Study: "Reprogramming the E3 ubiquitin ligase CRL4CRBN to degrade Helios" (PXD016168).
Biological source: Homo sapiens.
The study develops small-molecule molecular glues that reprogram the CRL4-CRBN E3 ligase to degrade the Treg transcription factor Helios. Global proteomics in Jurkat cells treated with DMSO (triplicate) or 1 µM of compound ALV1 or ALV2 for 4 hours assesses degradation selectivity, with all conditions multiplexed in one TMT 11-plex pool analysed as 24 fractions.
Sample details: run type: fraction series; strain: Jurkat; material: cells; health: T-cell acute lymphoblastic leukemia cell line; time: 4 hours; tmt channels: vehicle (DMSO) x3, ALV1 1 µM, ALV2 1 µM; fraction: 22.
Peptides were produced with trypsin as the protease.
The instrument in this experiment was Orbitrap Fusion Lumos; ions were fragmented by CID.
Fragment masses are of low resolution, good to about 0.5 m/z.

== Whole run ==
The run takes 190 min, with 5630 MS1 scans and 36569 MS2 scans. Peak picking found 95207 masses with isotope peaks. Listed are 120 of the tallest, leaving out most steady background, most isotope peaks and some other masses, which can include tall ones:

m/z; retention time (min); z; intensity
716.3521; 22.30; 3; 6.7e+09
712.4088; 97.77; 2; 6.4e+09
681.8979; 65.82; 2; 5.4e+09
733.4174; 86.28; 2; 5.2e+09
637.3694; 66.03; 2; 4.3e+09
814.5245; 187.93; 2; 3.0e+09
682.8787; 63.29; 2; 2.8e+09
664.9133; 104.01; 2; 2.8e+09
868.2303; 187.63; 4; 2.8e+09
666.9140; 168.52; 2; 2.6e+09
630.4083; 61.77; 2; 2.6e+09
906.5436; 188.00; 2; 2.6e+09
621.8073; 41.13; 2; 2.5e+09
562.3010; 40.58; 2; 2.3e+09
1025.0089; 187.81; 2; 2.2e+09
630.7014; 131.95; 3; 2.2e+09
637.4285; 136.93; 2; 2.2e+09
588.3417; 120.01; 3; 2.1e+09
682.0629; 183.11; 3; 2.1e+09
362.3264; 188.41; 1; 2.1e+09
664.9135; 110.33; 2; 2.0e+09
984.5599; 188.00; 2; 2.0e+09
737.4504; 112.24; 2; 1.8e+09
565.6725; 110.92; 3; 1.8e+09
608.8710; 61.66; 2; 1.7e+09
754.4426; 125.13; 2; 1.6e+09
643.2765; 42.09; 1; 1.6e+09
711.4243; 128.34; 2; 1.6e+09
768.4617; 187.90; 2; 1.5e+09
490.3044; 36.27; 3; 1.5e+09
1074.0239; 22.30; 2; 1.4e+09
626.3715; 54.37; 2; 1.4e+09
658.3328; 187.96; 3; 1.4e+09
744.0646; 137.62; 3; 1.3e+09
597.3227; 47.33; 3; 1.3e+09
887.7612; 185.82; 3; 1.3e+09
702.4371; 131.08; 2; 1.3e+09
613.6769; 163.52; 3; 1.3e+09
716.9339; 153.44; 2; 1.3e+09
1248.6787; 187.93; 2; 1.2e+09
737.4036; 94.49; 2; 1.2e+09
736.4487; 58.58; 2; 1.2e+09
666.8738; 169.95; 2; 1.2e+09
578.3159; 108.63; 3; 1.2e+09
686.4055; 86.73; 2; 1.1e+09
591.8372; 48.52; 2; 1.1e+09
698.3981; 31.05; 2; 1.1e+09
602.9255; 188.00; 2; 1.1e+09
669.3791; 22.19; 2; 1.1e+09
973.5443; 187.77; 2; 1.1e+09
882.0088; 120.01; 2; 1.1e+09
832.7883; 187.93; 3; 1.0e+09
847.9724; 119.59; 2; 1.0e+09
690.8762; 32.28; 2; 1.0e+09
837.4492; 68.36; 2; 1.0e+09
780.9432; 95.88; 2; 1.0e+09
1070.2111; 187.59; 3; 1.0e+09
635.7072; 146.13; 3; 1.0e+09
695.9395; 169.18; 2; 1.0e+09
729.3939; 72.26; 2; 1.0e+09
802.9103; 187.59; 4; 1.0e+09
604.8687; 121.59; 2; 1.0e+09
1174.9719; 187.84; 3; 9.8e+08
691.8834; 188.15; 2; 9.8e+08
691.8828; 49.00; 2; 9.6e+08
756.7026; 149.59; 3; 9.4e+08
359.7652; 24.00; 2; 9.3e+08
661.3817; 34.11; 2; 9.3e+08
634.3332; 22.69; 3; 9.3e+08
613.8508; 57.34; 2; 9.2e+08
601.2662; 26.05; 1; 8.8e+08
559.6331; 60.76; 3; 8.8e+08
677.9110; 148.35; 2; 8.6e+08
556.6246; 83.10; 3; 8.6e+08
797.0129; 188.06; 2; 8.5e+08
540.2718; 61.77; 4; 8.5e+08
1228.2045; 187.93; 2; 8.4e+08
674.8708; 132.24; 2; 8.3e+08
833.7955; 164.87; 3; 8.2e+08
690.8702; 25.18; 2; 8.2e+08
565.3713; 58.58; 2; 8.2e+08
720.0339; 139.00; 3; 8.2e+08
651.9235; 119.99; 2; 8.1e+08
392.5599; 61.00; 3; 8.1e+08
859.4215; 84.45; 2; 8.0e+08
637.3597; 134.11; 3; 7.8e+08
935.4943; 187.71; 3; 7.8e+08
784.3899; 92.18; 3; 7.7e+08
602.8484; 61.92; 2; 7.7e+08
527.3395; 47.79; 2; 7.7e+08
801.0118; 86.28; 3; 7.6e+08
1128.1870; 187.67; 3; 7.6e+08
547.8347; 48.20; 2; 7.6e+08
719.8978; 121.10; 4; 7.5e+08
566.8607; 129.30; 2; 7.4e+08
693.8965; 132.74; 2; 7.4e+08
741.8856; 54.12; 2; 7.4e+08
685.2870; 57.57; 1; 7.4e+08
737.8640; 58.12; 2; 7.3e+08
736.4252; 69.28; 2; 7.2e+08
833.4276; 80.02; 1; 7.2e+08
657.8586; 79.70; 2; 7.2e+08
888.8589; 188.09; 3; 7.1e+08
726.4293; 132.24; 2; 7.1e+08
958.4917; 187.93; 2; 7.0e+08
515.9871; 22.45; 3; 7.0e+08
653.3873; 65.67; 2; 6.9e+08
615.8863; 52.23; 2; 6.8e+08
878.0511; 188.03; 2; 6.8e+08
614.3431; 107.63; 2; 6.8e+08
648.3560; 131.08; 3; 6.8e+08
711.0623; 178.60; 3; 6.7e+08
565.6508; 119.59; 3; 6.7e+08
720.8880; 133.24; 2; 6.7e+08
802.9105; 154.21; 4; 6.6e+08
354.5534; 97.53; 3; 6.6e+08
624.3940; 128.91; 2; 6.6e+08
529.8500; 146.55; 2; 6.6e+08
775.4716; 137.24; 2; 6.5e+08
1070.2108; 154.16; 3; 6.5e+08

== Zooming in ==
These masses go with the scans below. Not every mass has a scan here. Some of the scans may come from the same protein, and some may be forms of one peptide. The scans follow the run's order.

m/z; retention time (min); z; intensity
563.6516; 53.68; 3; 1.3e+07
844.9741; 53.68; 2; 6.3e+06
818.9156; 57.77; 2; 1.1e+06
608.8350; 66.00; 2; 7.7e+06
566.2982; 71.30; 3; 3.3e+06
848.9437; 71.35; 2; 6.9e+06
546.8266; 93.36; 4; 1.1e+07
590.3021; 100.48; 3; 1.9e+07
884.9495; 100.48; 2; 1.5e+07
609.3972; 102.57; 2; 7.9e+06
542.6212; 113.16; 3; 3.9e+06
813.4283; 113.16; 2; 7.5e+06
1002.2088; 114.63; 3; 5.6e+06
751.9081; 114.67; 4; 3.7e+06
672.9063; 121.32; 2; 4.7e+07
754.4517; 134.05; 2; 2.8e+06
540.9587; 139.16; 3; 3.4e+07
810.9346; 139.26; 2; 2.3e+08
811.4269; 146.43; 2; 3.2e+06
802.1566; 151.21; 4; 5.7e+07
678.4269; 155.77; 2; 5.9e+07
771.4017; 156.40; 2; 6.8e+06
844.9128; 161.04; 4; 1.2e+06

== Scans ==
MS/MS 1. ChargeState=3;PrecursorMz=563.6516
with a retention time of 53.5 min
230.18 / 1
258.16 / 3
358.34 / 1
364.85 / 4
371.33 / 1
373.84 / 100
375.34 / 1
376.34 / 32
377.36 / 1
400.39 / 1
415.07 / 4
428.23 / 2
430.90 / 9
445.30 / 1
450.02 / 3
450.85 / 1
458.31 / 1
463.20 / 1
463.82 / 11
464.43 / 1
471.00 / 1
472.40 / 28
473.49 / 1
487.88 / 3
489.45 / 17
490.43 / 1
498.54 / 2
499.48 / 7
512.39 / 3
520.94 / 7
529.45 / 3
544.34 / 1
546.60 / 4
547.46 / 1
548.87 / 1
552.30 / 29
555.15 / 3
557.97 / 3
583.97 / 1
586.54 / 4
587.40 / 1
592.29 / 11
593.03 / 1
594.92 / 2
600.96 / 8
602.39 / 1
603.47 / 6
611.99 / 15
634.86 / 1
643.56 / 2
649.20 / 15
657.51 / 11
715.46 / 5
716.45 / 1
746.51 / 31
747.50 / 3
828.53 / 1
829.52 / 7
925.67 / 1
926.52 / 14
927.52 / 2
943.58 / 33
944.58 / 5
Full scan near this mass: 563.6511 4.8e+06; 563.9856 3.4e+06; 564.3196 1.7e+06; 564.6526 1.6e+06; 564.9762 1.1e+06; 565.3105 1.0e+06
What it could be:
#1 (+229.16)-AVVSENNPC(+57.02)IK(+229.16): 0.99
Protein: Tyrosine-protein kinase ITK/TSK (ITK, Q08881)
Annotated peaks:
373.84  y4 2+
376.34  y1
377.36  y1 13C
430.90  y5 2+
472.40  b7 2+ or y2-NH3
487.88  y6 2+
489.45  y2
490.43  y2 13C
499.48  b3
520.94  b8 2+
552.30  y7 2+
586.54  b4
587.40  b4 13C
600.96  b9 2+
657.51  b10 2+
715.46  b5
716.45  b5 13C
746.51  y4
747.50  y4 13C
829.52  b6
926.52  b7-NH3
927.52  b7-NH3 13C
943.58  b7
944.58  b7 13C

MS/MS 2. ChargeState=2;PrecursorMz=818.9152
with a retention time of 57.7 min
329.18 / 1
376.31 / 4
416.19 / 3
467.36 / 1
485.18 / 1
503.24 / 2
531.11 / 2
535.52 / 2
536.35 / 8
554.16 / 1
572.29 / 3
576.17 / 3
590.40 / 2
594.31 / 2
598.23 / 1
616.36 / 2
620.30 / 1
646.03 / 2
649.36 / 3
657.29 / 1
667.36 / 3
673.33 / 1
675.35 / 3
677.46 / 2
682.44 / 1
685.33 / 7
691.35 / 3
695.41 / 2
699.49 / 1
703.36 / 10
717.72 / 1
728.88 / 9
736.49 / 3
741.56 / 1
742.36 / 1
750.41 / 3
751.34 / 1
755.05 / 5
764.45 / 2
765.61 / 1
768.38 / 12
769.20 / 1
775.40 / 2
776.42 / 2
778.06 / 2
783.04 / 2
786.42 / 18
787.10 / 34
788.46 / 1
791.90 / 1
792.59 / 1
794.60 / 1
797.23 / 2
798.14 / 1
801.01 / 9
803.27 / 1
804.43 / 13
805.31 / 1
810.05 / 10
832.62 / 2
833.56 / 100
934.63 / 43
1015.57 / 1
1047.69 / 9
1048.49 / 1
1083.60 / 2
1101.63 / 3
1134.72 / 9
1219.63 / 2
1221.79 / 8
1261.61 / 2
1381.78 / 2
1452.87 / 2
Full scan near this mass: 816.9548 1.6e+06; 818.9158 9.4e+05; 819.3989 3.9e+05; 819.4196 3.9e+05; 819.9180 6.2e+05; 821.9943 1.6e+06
What it could be:
#1 SPAC(+57.02)SSLTPSLC(+57.02)K(+229.16): 0.99
Protein: Sperm-associated antigen 5 (SPAG5, Q96R06)
Annotated peaks:
376.31  y1
416.19  b4
503.24  b5
536.35  y2
572.29  b6-H2O
590.40  b6
649.36  y3
675.35  a7
685.33  b7-H2O
691.35  y10 2+
703.36  b7
736.49  y4
786.42  b8-H2O
804.43  b8
805.31  b8 13C
810.05  precursor-H2O 2+
833.56  y5
934.63  y6
1047.69  y7
1048.49  y7 13C
1101.63  b11
1134.72  y8
1221.79  y9

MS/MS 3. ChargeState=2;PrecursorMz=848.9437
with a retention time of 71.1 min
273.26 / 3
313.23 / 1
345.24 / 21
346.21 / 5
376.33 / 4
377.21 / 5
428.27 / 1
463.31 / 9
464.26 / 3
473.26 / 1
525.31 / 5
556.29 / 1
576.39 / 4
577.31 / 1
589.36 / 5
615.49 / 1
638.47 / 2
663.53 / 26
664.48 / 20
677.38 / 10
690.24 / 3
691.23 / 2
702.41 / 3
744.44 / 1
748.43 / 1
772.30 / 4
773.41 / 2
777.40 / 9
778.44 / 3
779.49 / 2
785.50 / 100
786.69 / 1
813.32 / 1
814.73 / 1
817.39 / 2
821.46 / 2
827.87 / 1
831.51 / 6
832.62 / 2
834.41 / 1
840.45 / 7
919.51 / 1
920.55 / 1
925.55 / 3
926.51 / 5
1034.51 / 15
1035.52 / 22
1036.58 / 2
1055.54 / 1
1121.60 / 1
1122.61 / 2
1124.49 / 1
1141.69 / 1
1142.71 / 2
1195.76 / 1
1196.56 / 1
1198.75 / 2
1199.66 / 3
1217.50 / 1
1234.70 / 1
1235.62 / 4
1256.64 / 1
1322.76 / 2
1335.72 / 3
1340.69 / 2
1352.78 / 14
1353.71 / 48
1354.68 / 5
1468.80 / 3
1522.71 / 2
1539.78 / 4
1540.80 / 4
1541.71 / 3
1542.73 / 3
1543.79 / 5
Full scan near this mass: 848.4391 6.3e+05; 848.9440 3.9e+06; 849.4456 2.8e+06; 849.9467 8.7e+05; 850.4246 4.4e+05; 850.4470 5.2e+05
What it could be:
#1 (+229.16)-DPGGSEFDSISK(+229.16): 0.99
Protein: Protein ILRUN (ILRUN, Q9H6K1)
Annotated peaks:
345.24  b1
376.33  y1
463.31  y2
464.26  y2 13C
576.39  y3
577.31  y3 13C
663.53  y4
772.30  b6
773.41  b6 13C
919.51  b7
925.55  y6
1034.51  b8
1335.72  y11-NH3
1352.78  y11

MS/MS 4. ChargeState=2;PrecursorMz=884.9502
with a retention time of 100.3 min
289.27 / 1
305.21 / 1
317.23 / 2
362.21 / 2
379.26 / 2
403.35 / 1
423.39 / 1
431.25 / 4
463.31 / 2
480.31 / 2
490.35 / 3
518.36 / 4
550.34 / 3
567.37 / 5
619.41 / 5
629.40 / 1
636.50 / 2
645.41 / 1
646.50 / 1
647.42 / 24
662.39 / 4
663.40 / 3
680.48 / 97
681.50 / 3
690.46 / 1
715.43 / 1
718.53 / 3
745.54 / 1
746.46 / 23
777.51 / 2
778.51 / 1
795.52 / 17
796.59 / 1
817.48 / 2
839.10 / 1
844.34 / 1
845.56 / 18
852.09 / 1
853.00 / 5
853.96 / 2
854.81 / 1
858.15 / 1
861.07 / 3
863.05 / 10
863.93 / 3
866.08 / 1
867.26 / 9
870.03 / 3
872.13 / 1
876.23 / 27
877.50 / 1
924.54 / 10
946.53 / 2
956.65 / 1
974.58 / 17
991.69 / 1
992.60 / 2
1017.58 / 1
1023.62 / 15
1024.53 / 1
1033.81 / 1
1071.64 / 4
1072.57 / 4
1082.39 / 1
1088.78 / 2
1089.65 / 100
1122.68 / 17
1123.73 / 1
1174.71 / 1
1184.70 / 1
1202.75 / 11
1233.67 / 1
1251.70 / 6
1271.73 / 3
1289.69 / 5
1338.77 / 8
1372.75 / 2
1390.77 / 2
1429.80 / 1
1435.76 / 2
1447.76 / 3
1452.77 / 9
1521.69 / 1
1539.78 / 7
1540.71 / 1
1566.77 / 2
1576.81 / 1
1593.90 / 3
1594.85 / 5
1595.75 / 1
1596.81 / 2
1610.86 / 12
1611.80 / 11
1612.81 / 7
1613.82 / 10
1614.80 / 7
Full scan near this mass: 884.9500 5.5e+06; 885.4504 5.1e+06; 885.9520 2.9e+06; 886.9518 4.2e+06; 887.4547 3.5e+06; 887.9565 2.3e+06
What it could be:
#1 (+229.16)-SNSEVVEDISTGFR: 0.99
Protein: Tyrosine-protein kinase ITK/TSK (ITK, Q08881)
Annotated peaks:
317.23  b1
431.25  b2
463.31  y4-NH3
480.31  y4
490.35  a3
518.36  b3
550.34  y5-NH3
567.37  y5
619.41  a4
647.42  b4
662.39  y6-H2O
680.48  y6
681.50  y6 13C
718.53  a5
746.46  b5
795.52  y7
796.59  y7 13C
845.56  b6
876.23  precursor-H2O 2+
924.54  y8
974.58  b7
1023.62  y9
1024.53  y9 13C
1071.64  b8-H2O
1089.65  b8
1122.68  y10
1123.73  y10 13C
1202.75  b9
1251.70  y11
1271.73  b10-H2O
1289.69  b10
1338.77  y12
1372.75  b11-H2O
1447.76  b12
1452.77  y13
1594.85  b13
1595.75  b13 13C

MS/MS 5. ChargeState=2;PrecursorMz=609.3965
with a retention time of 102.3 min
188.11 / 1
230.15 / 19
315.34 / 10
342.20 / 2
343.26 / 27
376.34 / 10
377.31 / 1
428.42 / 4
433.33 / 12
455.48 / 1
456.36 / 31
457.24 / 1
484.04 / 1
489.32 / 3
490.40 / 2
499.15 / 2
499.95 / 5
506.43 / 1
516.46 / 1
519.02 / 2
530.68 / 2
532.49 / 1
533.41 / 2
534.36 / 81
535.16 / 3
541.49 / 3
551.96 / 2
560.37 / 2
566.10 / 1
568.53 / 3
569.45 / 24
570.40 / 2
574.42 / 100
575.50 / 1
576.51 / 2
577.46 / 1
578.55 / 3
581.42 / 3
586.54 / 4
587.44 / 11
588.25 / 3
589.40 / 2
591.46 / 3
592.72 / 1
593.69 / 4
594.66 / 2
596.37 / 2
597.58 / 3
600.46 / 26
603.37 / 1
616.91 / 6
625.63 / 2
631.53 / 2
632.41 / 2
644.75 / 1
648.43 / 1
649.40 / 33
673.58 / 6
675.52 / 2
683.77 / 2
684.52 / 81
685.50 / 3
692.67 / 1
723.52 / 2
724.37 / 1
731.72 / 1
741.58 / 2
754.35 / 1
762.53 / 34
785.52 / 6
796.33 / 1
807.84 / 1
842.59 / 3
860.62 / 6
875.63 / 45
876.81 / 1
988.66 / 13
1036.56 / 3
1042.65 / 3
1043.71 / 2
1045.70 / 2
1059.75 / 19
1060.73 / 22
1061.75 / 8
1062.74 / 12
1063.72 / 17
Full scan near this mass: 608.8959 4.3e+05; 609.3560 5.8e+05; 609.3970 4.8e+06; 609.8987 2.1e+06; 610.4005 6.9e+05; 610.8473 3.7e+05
What it could be:
#1 (+229.16)-LLLDTGK(+229.16): 0.99
Protein: Tyrosine-protein kinase ITK/TSK (ITK, Q08881)
Annotated peaks:
315.34  a1
343.26  b1
376.34  y1
377.31  y1 13C
428.42  a2
433.33  y2
456.36  b2
457.24  b2 13C
534.36  y3
541.49  a3
569.45  b3
570.40  b3 13C
600.46  precursor-H2O 2+
631.53  y4-H2O
649.40  y4
684.52  b4
685.50  b4 13C
762.53  y5
785.52  b5
842.59  b6
875.63  y6
876.81  y6 13C

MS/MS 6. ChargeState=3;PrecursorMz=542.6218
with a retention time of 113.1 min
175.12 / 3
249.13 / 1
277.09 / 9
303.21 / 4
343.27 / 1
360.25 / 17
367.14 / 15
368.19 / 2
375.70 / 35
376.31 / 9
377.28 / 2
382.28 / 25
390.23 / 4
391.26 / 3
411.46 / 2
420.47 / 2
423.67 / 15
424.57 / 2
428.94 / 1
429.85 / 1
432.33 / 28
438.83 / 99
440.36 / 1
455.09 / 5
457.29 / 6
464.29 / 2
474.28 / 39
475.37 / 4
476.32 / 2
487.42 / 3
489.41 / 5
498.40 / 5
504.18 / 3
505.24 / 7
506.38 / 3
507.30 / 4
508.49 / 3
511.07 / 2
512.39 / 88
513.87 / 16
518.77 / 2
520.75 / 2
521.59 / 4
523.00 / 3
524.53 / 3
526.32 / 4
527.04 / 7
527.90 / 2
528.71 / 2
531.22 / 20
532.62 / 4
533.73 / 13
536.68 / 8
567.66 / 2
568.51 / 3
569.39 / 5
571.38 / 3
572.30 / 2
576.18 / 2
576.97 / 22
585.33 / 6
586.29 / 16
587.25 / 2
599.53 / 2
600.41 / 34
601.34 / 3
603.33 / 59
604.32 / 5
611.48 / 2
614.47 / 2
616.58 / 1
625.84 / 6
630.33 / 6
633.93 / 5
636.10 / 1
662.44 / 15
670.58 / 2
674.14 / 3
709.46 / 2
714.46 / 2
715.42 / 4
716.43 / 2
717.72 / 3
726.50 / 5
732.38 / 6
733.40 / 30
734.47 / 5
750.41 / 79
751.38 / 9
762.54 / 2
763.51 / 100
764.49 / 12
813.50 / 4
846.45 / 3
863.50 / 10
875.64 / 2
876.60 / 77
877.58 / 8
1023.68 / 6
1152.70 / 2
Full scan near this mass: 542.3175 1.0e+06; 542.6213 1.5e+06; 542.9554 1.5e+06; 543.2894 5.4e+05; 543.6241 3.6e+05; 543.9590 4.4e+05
What it could be:
#1 (+229.16)-AEGLYLFENGQR: 0.99
Protein: C-type lectin domain family 11 member A (CLEC11A, Q9Y240)
Annotated peaks:
175.12  y1
303.21  y2
360.25  y3
375.70  y6 2+
382.28  b5 2+
432.33  y7 2+
438.83  b6 2+
457.29  y4-NH3
474.28  y4
475.37  y4 13C
487.42  b3
512.39  b7 2+
513.87  y8 2+
536.68  precursor-H2O 3+
576.97  b8 2+
585.33  y5-H2O
586.29  y5-NH3
587.25  y5-NH3 13C
600.41  b4
601.34  b4 13C
603.33  y5
604.32  y5 13C
633.93  b9 2+
662.44  b10 2+
726.50  b11 2+
732.38  y6-H2O
733.40  y6-NH3
734.47  y6-NH3 13C
750.41  y6
751.38  y6 13C
763.51  b5
764.49  b5 13C
846.45  y7-NH3
863.50  y7
876.60  b6
877.58  b6 13C
1023.68  b7
1152.70  b8

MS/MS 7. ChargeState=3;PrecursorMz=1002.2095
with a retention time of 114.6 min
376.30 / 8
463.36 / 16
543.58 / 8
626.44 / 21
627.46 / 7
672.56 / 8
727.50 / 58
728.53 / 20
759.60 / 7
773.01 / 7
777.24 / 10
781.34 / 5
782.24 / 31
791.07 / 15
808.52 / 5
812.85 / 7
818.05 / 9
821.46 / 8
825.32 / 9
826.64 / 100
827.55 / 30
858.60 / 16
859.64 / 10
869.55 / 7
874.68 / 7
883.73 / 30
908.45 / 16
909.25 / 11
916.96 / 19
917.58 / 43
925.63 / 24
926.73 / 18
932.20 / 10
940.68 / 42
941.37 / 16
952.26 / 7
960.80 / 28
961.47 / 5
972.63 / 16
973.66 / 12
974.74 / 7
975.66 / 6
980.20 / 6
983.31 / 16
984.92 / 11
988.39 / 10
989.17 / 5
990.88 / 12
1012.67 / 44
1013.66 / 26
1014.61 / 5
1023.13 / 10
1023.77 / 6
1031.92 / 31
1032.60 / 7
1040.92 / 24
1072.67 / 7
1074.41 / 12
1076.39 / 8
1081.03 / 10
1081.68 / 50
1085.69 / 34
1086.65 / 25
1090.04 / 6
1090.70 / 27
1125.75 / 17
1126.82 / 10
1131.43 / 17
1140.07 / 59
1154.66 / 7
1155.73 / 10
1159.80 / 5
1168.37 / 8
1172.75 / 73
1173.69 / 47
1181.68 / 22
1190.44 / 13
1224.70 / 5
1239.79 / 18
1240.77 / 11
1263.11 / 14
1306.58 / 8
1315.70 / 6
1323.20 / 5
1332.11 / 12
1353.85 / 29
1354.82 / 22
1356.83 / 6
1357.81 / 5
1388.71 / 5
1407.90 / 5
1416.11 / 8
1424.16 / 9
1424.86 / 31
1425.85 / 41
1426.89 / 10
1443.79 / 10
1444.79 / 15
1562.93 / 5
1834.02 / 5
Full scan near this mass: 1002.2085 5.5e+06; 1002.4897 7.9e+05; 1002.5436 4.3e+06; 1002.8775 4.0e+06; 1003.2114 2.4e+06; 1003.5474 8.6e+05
What it could be:
#1 (+229.16)-LSQNSVNLSPSSHANNLSVVTYSK(+229.16): 0.99
Protein: Protein ILRUN (ILRUN, Q9H6K1)
Annotated peaks:
376.30  y1
463.36  y2
543.58  b8 2+
626.44  y3
627.46  y3 13C
672.56  b4 or y17-H2O 3+
727.50  y4
728.53  y4 13C
759.60  b5
791.07  b13 2+
808.52  y5-H2O
825.32  y13 2+
826.64  y5 or b14 2+
858.60  b6
859.64  b6 13C
874.68  b15-H2O 2+
883.73  b15 2+
916.96  y15 2+
925.63  y6
926.73  y6 13C
940.68  b16 2+
960.80  y16 2+
972.63  b7
973.66  b7 13C
1012.67  y7
1013.66  y7 13C
1040.92  b18 2+
1074.41  y18 2+
1085.69  b8
1086.65  b8 13C
1090.04  b19 2+
1125.75  y8
1126.82  y8 13C
1140.07  b20 2+
1154.66  b9-H2O
1155.73  b9-NH3
1172.75  b9
1173.69  b9 13C
1190.44  b21 2+
1239.79  y9
1240.77  y9 13C
1332.11  y23 2+
1353.85  y10
1354.82  y10 13C
1356.83  b11
1357.81  b11 13C
1407.90  y11-NH3
1424.86  y11
1425.85  b12-H2O
1426.89  b12-H2O 13C
1443.79  b12
1562.93  b13-H2O

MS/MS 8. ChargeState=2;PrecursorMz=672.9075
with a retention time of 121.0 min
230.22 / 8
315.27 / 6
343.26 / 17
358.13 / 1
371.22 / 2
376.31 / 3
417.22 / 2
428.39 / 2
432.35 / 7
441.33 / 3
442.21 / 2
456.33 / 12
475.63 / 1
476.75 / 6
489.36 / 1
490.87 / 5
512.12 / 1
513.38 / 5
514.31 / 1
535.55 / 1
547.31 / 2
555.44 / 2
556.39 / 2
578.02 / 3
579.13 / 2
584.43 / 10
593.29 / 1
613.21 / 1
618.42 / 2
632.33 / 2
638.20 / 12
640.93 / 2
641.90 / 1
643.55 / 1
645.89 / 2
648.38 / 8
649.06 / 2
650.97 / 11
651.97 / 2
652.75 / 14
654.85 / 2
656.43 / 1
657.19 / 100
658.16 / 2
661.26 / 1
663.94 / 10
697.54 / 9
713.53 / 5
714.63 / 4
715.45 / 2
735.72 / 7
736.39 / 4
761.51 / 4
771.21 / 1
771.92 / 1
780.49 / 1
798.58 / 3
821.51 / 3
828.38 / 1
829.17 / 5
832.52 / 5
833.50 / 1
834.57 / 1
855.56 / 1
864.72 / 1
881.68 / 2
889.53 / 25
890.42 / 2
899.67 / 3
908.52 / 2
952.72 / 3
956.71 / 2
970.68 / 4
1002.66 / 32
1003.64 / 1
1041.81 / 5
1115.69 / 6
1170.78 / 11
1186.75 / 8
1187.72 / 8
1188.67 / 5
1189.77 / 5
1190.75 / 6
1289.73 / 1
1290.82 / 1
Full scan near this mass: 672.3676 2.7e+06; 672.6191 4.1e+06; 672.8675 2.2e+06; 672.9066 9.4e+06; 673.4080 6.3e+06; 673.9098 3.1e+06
What it could be:
#1 (+229.16)-LLGAITTAAER: 0.99
Protein: Protein diaphanous homolog 2 (DIAPH2, O60879)
Annotated peaks:
315.27  a1
343.26  b1
456.33  b2
513.38  b3
514.31  b3 13C
547.31  y5
584.43  b4
648.38  y6
663.94  precursor-H2O 2+
697.54  b5
761.51  y7
798.58  b6
832.52  y8
833.50  y8 13C
889.53  y9
890.42  y9 13C
899.67  b7
952.72  b8-H2O
970.68  b8
1002.66  y10
1003.64  y10 13C
1041.81  b9
1170.78  b10

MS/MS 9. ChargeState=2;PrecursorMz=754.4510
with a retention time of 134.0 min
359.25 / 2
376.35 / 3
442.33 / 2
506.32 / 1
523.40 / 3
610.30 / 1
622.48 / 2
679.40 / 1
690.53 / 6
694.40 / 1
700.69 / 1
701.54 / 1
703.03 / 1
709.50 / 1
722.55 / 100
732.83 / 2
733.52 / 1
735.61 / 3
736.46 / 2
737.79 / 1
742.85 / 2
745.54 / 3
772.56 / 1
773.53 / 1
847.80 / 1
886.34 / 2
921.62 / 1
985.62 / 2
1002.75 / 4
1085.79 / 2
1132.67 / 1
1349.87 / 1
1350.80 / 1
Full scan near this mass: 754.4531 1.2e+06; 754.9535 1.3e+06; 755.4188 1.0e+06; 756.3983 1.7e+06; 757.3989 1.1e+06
What it could be:
#1 (+229.16)-EM(+15.99)PAVLVFK(+229.16): 0.90
Protein: Protein disulfide-isomerase TMX3 (TMX3, Q96JJ7)
Annotated peaks:
376.35  y1
523.40  y2
622.48  y3
735.61  y4
1002.75  y7

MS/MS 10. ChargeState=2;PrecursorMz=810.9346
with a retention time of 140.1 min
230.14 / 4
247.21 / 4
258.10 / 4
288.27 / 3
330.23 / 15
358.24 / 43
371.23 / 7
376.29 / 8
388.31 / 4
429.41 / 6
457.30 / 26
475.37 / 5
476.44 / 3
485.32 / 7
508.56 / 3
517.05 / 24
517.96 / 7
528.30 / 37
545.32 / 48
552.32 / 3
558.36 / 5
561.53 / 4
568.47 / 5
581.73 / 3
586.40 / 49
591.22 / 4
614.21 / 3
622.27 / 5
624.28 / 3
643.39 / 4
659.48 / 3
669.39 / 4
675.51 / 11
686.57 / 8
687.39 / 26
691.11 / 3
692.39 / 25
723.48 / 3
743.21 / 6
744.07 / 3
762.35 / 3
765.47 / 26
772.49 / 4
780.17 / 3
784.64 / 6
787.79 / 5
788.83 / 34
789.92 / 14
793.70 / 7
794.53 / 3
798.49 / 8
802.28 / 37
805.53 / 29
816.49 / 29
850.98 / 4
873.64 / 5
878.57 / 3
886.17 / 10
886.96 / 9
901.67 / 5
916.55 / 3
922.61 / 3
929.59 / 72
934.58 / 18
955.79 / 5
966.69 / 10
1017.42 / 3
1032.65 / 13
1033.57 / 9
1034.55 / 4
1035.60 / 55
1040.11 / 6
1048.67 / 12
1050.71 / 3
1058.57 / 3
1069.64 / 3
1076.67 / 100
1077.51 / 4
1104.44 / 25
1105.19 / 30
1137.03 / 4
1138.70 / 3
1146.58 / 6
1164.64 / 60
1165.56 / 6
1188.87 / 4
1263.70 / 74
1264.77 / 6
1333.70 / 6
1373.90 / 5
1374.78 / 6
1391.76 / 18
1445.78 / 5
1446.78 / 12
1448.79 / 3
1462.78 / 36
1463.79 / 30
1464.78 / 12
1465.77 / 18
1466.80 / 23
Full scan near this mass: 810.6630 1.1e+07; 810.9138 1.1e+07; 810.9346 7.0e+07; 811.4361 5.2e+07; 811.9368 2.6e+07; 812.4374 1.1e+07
What it could be:
#1 (+229.16)-QVETELFPC(+57.02)LR: 0.99
Protein: Aflatoxin B1 aldehyde reductase member 2 (AKR7A2, O43488) (or a close relative)
Annotated peaks:
288.27  y2
330.23  a1
358.24  b1
429.41  a2
457.30  b2
528.30  y4-NH3
545.32  y4
558.36  a3
568.47  b3-H2O
586.40  b3
659.48  a4
669.39  b4-H2O
687.39  b4
692.39  y5
798.49  b5-H2O
802.28  precursor-H2O 2+
805.53  y6
816.49  b5
916.55  y7-H2O
929.59  b6
934.58  y7
1035.60  y8
1048.67  a7
1058.57  b7-H2O
1076.67  b7
1077.51  b7 13C
1146.58  y9-H2O
1164.64  y9
1165.56  y9 13C
1263.70  y10
1264.77  y10 13C
1333.70  b9
1446.78  b10

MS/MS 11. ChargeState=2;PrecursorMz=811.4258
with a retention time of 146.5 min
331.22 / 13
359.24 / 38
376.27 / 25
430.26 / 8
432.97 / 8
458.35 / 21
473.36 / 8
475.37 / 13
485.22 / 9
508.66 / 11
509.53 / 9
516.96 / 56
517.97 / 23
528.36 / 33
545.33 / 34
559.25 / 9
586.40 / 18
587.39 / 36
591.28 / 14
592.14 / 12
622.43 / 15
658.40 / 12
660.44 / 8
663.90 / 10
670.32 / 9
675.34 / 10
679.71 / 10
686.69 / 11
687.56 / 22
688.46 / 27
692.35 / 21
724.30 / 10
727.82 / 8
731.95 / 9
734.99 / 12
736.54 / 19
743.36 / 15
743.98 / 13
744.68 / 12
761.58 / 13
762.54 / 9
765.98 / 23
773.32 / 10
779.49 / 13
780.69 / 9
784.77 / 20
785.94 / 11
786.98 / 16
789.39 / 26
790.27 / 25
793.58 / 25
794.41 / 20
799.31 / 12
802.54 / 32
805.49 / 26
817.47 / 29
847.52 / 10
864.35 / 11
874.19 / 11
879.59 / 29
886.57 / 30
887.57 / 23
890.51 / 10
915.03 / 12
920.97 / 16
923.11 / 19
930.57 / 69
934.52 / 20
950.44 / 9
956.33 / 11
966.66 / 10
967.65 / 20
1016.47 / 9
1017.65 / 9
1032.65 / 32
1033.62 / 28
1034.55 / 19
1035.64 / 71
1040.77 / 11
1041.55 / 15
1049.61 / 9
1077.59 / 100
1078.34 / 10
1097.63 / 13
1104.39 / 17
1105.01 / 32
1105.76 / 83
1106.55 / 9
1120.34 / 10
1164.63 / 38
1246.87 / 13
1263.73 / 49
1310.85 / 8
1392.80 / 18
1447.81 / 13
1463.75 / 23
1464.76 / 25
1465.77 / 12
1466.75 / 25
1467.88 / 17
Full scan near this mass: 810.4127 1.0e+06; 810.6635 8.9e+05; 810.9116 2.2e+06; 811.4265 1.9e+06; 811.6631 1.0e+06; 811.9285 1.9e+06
Compared with scan 10, this peptide measures about 0.98 Da heavier. The peaks in common include scan 10's y4, y5, y6, y7, y8, y9 and y10.
What it could be:
#1 (+229.16)-Q(+0.98)VETELFPC(+57.02)LR: 0.99
Protein: Aflatoxin B1 aldehyde reductase member 2 (AKR7A2, O43488) (or a close relative)
Annotated peaks:
331.22  a1
359.24  b1
430.26  y3-H2O or a2
458.35  b2
545.33  y4
587.39  b3
660.44  a4
670.32  b4-H2O
675.34  y5-NH3
688.46  b4
692.35  y5
802.54  precursor-H2O 2+
805.49  y6
817.47  b5
930.57  b6
934.52  y7
1035.64  y8
1077.59  b7
1164.63  y9
1263.73  y10
1447.81  b10

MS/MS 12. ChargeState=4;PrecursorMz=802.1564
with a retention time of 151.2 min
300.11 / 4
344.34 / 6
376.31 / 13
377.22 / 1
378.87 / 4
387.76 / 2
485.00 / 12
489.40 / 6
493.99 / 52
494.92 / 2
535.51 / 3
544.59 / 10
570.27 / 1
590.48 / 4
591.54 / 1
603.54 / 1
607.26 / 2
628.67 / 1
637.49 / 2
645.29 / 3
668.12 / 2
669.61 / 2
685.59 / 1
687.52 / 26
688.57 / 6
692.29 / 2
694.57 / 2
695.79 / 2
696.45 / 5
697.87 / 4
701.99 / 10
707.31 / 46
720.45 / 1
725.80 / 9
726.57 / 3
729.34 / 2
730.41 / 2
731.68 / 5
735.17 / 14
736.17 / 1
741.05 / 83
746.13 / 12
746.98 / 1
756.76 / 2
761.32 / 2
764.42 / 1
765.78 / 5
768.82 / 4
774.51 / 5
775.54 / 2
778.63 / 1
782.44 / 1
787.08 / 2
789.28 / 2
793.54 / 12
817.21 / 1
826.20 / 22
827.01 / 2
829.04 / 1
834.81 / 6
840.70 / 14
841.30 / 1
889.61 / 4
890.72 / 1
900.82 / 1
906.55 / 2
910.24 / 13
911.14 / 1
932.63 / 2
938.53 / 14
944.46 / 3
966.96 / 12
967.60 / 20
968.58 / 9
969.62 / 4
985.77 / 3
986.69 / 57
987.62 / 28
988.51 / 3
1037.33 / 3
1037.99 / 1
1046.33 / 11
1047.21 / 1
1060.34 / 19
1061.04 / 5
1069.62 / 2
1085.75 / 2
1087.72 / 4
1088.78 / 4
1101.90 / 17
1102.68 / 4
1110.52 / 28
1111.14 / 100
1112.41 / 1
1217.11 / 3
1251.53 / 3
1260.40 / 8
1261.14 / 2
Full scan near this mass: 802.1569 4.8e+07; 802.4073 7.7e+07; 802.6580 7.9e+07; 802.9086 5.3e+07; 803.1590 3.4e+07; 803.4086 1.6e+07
What it could be: unassigned

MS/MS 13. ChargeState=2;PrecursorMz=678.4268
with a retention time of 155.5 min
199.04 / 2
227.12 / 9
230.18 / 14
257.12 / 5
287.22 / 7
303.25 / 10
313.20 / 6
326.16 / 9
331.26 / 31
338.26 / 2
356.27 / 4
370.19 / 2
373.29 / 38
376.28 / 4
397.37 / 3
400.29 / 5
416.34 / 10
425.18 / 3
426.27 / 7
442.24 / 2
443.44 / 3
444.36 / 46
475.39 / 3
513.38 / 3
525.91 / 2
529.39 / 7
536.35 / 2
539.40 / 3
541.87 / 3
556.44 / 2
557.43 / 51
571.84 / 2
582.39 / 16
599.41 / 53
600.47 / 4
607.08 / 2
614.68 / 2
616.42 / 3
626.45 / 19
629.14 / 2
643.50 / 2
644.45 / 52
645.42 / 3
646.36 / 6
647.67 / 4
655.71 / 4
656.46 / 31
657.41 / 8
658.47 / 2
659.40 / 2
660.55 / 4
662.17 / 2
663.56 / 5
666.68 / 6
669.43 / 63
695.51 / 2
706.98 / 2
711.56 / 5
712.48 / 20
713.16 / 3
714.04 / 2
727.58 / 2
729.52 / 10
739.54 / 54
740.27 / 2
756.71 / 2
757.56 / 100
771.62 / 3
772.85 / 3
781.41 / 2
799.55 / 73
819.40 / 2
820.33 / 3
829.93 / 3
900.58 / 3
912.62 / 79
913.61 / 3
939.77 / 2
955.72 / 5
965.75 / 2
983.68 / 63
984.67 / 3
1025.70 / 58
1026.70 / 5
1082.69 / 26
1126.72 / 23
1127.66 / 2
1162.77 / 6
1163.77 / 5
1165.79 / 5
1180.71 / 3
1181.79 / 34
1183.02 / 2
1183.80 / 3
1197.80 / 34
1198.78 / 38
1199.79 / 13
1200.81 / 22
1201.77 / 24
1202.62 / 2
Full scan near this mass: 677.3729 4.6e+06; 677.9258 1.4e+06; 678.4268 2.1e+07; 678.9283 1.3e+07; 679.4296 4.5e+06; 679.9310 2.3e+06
What it could be:
#1 (+229.16)-TLLSIPEVVR: 0.99
Protein: Sperm-associated antigen 5 (SPAG5, Q96R06)
Annotated peaks:
303.25  a1
331.26  b1
356.27  y3-NH3
373.29  y3
400.29  y7 2+
416.34  a2
426.27  b2-H2O
444.36  b2
513.38  y9 2+
529.39  a3
539.40  b3-H2O
557.43  b3
582.39  y5-NH3
599.41  y5
600.47  y5 13C
616.42  a4
626.45  b4-H2O
644.45  b4
645.42  b4 13C
669.43  precursor-H2O 2+
695.51  y6-NH3
712.48  y6
729.52  a5
739.54  b5-H2O
757.56  b5
781.41  y7-H2O
799.55  y7
912.62  y8
913.61  y8 13C
983.68  b7
984.67  b7 13C
1025.70  y9
1026.70  y9 13C
1082.69  b8
1181.79  b9

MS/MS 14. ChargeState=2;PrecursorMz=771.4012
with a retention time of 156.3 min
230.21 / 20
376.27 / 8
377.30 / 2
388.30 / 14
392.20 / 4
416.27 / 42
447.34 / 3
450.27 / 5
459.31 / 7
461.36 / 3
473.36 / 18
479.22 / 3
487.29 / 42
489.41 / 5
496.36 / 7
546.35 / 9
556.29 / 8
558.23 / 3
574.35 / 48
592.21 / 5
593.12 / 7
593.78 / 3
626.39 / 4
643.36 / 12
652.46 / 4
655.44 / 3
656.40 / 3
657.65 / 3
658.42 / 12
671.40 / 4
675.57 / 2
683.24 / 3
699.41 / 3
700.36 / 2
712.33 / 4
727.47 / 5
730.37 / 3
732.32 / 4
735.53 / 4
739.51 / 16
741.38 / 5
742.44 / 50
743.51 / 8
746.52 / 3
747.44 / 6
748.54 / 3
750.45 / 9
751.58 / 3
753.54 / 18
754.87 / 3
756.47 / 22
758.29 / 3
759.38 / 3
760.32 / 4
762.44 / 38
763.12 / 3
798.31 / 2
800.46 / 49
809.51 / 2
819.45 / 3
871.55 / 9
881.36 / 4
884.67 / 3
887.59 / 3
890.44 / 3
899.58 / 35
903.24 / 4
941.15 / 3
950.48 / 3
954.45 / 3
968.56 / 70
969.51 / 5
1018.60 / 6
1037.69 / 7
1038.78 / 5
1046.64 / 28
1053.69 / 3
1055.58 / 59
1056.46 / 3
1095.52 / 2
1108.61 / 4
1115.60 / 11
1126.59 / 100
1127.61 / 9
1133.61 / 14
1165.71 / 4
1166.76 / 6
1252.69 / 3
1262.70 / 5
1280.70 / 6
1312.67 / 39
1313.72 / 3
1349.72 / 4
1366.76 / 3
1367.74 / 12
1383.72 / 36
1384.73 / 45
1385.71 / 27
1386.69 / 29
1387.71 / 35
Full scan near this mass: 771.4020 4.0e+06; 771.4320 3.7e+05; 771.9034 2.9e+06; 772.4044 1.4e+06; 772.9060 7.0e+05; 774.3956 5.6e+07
What it could be:
#1 (+229.16)-WASPEVFSFSR: 0.99
Protein: Tyrosine-protein kinase ITK/TSK (ITK, Q08881)
Annotated peaks:
388.30  a1
392.20  y3-NH3
416.27  b1
459.31  a2
487.29  b2
496.36  y4
546.35  a3
556.29  b3-H2O
574.35  b3
626.39  y5-NH3
643.36  y5
671.40  b4
742.44  y6
743.51  y6 13C
762.44  precursor-H2O 2+
800.46  b5
871.55  y7
899.58  b6
950.48  y8-H2O
968.56  y8
969.51  y8 13C
1018.60  a7
1046.64  b7
1055.58  y9
1056.46  y9 13C
1108.61  y10-H2O
1115.60  b8-H2O
1126.59  y10
1127.61  y10 13C
1133.61  b8
1252.69  a9
1262.70  b9-H2O
1280.70  b9
1349.72  b10-H2O
1367.74  b10

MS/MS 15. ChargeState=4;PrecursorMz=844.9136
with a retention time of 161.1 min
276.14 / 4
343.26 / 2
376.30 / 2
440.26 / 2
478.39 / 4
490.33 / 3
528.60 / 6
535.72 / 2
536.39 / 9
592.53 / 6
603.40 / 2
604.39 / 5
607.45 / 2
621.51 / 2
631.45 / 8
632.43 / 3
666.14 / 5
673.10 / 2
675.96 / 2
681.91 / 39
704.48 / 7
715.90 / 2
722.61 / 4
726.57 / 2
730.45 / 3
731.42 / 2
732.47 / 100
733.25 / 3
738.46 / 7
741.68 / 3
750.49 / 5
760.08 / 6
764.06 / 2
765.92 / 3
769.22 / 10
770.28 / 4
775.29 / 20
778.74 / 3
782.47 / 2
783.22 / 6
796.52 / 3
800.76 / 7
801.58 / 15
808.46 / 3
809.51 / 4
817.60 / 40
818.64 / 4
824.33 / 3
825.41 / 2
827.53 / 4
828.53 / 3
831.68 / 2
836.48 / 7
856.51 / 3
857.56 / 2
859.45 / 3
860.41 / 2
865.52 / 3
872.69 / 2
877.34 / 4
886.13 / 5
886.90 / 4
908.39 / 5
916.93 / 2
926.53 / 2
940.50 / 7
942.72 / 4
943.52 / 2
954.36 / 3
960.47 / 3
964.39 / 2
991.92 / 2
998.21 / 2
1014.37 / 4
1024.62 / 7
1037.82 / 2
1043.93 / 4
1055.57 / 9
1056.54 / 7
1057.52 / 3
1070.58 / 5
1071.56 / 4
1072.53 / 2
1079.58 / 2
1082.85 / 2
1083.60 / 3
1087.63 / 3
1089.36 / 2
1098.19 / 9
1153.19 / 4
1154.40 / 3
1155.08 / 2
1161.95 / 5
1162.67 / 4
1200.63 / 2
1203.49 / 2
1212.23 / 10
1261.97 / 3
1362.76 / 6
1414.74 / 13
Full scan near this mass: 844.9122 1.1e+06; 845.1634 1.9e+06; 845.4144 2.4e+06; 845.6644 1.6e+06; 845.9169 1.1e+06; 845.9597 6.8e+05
What it could be:
#1 (+229.16)-LQC(+57.02)PQVDLFYLHAPDHGTPVEETLHAC(+57.02): 0.99
Protein: Aflatoxin B1 aldehyde reductase member 2 (AKR7A2, O43488)
Annotated peaks:
343.26  b1
603.40  a3
631.45  b3
632.43  b3 13C
730.45  y6
732.47  y19 3+
769.22  b18-NH3 3+ or b18-H2O 3+
817.60  y15 2+
856.51  b5
859.45  y7
1055.57  y9
1056.54  y9 13C
1070.58  b7
1071.56  b7 13C

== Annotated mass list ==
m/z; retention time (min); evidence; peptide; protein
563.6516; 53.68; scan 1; (+229.16)-AVVSENNPC(+57.02)IK(+229.16); ITK
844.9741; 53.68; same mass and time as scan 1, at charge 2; (+229.16)-AVVSENNPC(+57.02)IK(+229.16); ITK
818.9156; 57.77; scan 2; SPAC(+57.02)SSLTPSLC(+57.02)K(+229.16); SPAG5
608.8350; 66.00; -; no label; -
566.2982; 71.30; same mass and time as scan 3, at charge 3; (+229.16)-DPGGSEFDSISK(+229.16); ILRUN
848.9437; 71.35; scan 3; (+229.16)-DPGGSEFDSISK(+229.16); ILRUN
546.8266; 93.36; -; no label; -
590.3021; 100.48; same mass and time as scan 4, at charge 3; (+229.16)-SNSEVVEDISTGFR; ITK
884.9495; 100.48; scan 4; (+229.16)-SNSEVVEDISTGFR; ITK
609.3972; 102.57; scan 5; (+229.16)-LLLDTGK(+229.16); ITK
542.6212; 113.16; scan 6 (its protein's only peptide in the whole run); (+229.16)-AEGLYLFENGQR; CLEC11A (rests on one peptide)
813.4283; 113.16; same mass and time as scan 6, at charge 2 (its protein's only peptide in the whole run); (+229.16)-AEGLYLFENGQR; CLEC11A (rests on one peptide)
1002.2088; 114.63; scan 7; (+229.16)-LSQNSVNLSPSSHANNLSVVTYSK(+229.16); ILRUN
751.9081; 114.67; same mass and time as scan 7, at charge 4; (+229.16)-LSQNSVNLSPSSHANNLSVVTYSK(+229.16); ILRUN
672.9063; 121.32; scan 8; (+229.16)-LLGAITTAAER; DIAPH2
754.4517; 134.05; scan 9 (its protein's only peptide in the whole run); (+229.16)-EM(+15.99)PAVLVFK(+229.16); TMX3 (rests on one peptide)
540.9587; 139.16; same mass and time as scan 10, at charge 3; (+229.16)-QVETELFPC(+57.02)LR; AKR7A2 (or a close relative)
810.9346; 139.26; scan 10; (+229.16)-QVETELFPC(+57.02)LR; AKR7A2 (or a close relative)
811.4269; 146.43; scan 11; (+229.16)-Q(+0.98)VETELFPC(+57.02)LR; AKR7A2 (or a close relative)
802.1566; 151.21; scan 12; no label; -
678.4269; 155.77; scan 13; (+229.16)-TLLSIPEVVR; SPAG5
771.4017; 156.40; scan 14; (+229.16)-WASPEVFSFSR; ITK
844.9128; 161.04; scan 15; (+229.16)-LQC(+57.02)PQVDLFYLHAPDHGTPVEETLHAC(+57.02); AKR7A2

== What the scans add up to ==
- Scans 1, 4, 5 and 14: 4 peptides of Tyrosine-protein kinase ITK/TSK (ITK, Q08881). These scans cover residues 252-258, 281-291, 524-534 and 563-576 of its 620 residues.
- Scans 2 and 13: 2 peptides of Sperm-associated antigen 5 (SPAG5, Q96R06). These scans cover residues 43-55 and 1171-1180 of its 1193 residues.
- Scans 3 and 7: 2 peptides of Protein ILRUN (ILRUN, Q9H6K1). These scans cover residues 229-240 and 264-287 of its 298 residues.
- Scans 10, 11 and 15: 2 peptides of Aflatoxin B1 aldehyde reductase member 2 (AKR7A2, O43488). These scans cover residues 130-156 and 206-216 of its 359 residues. 1 of the peptides could also come from a close relative.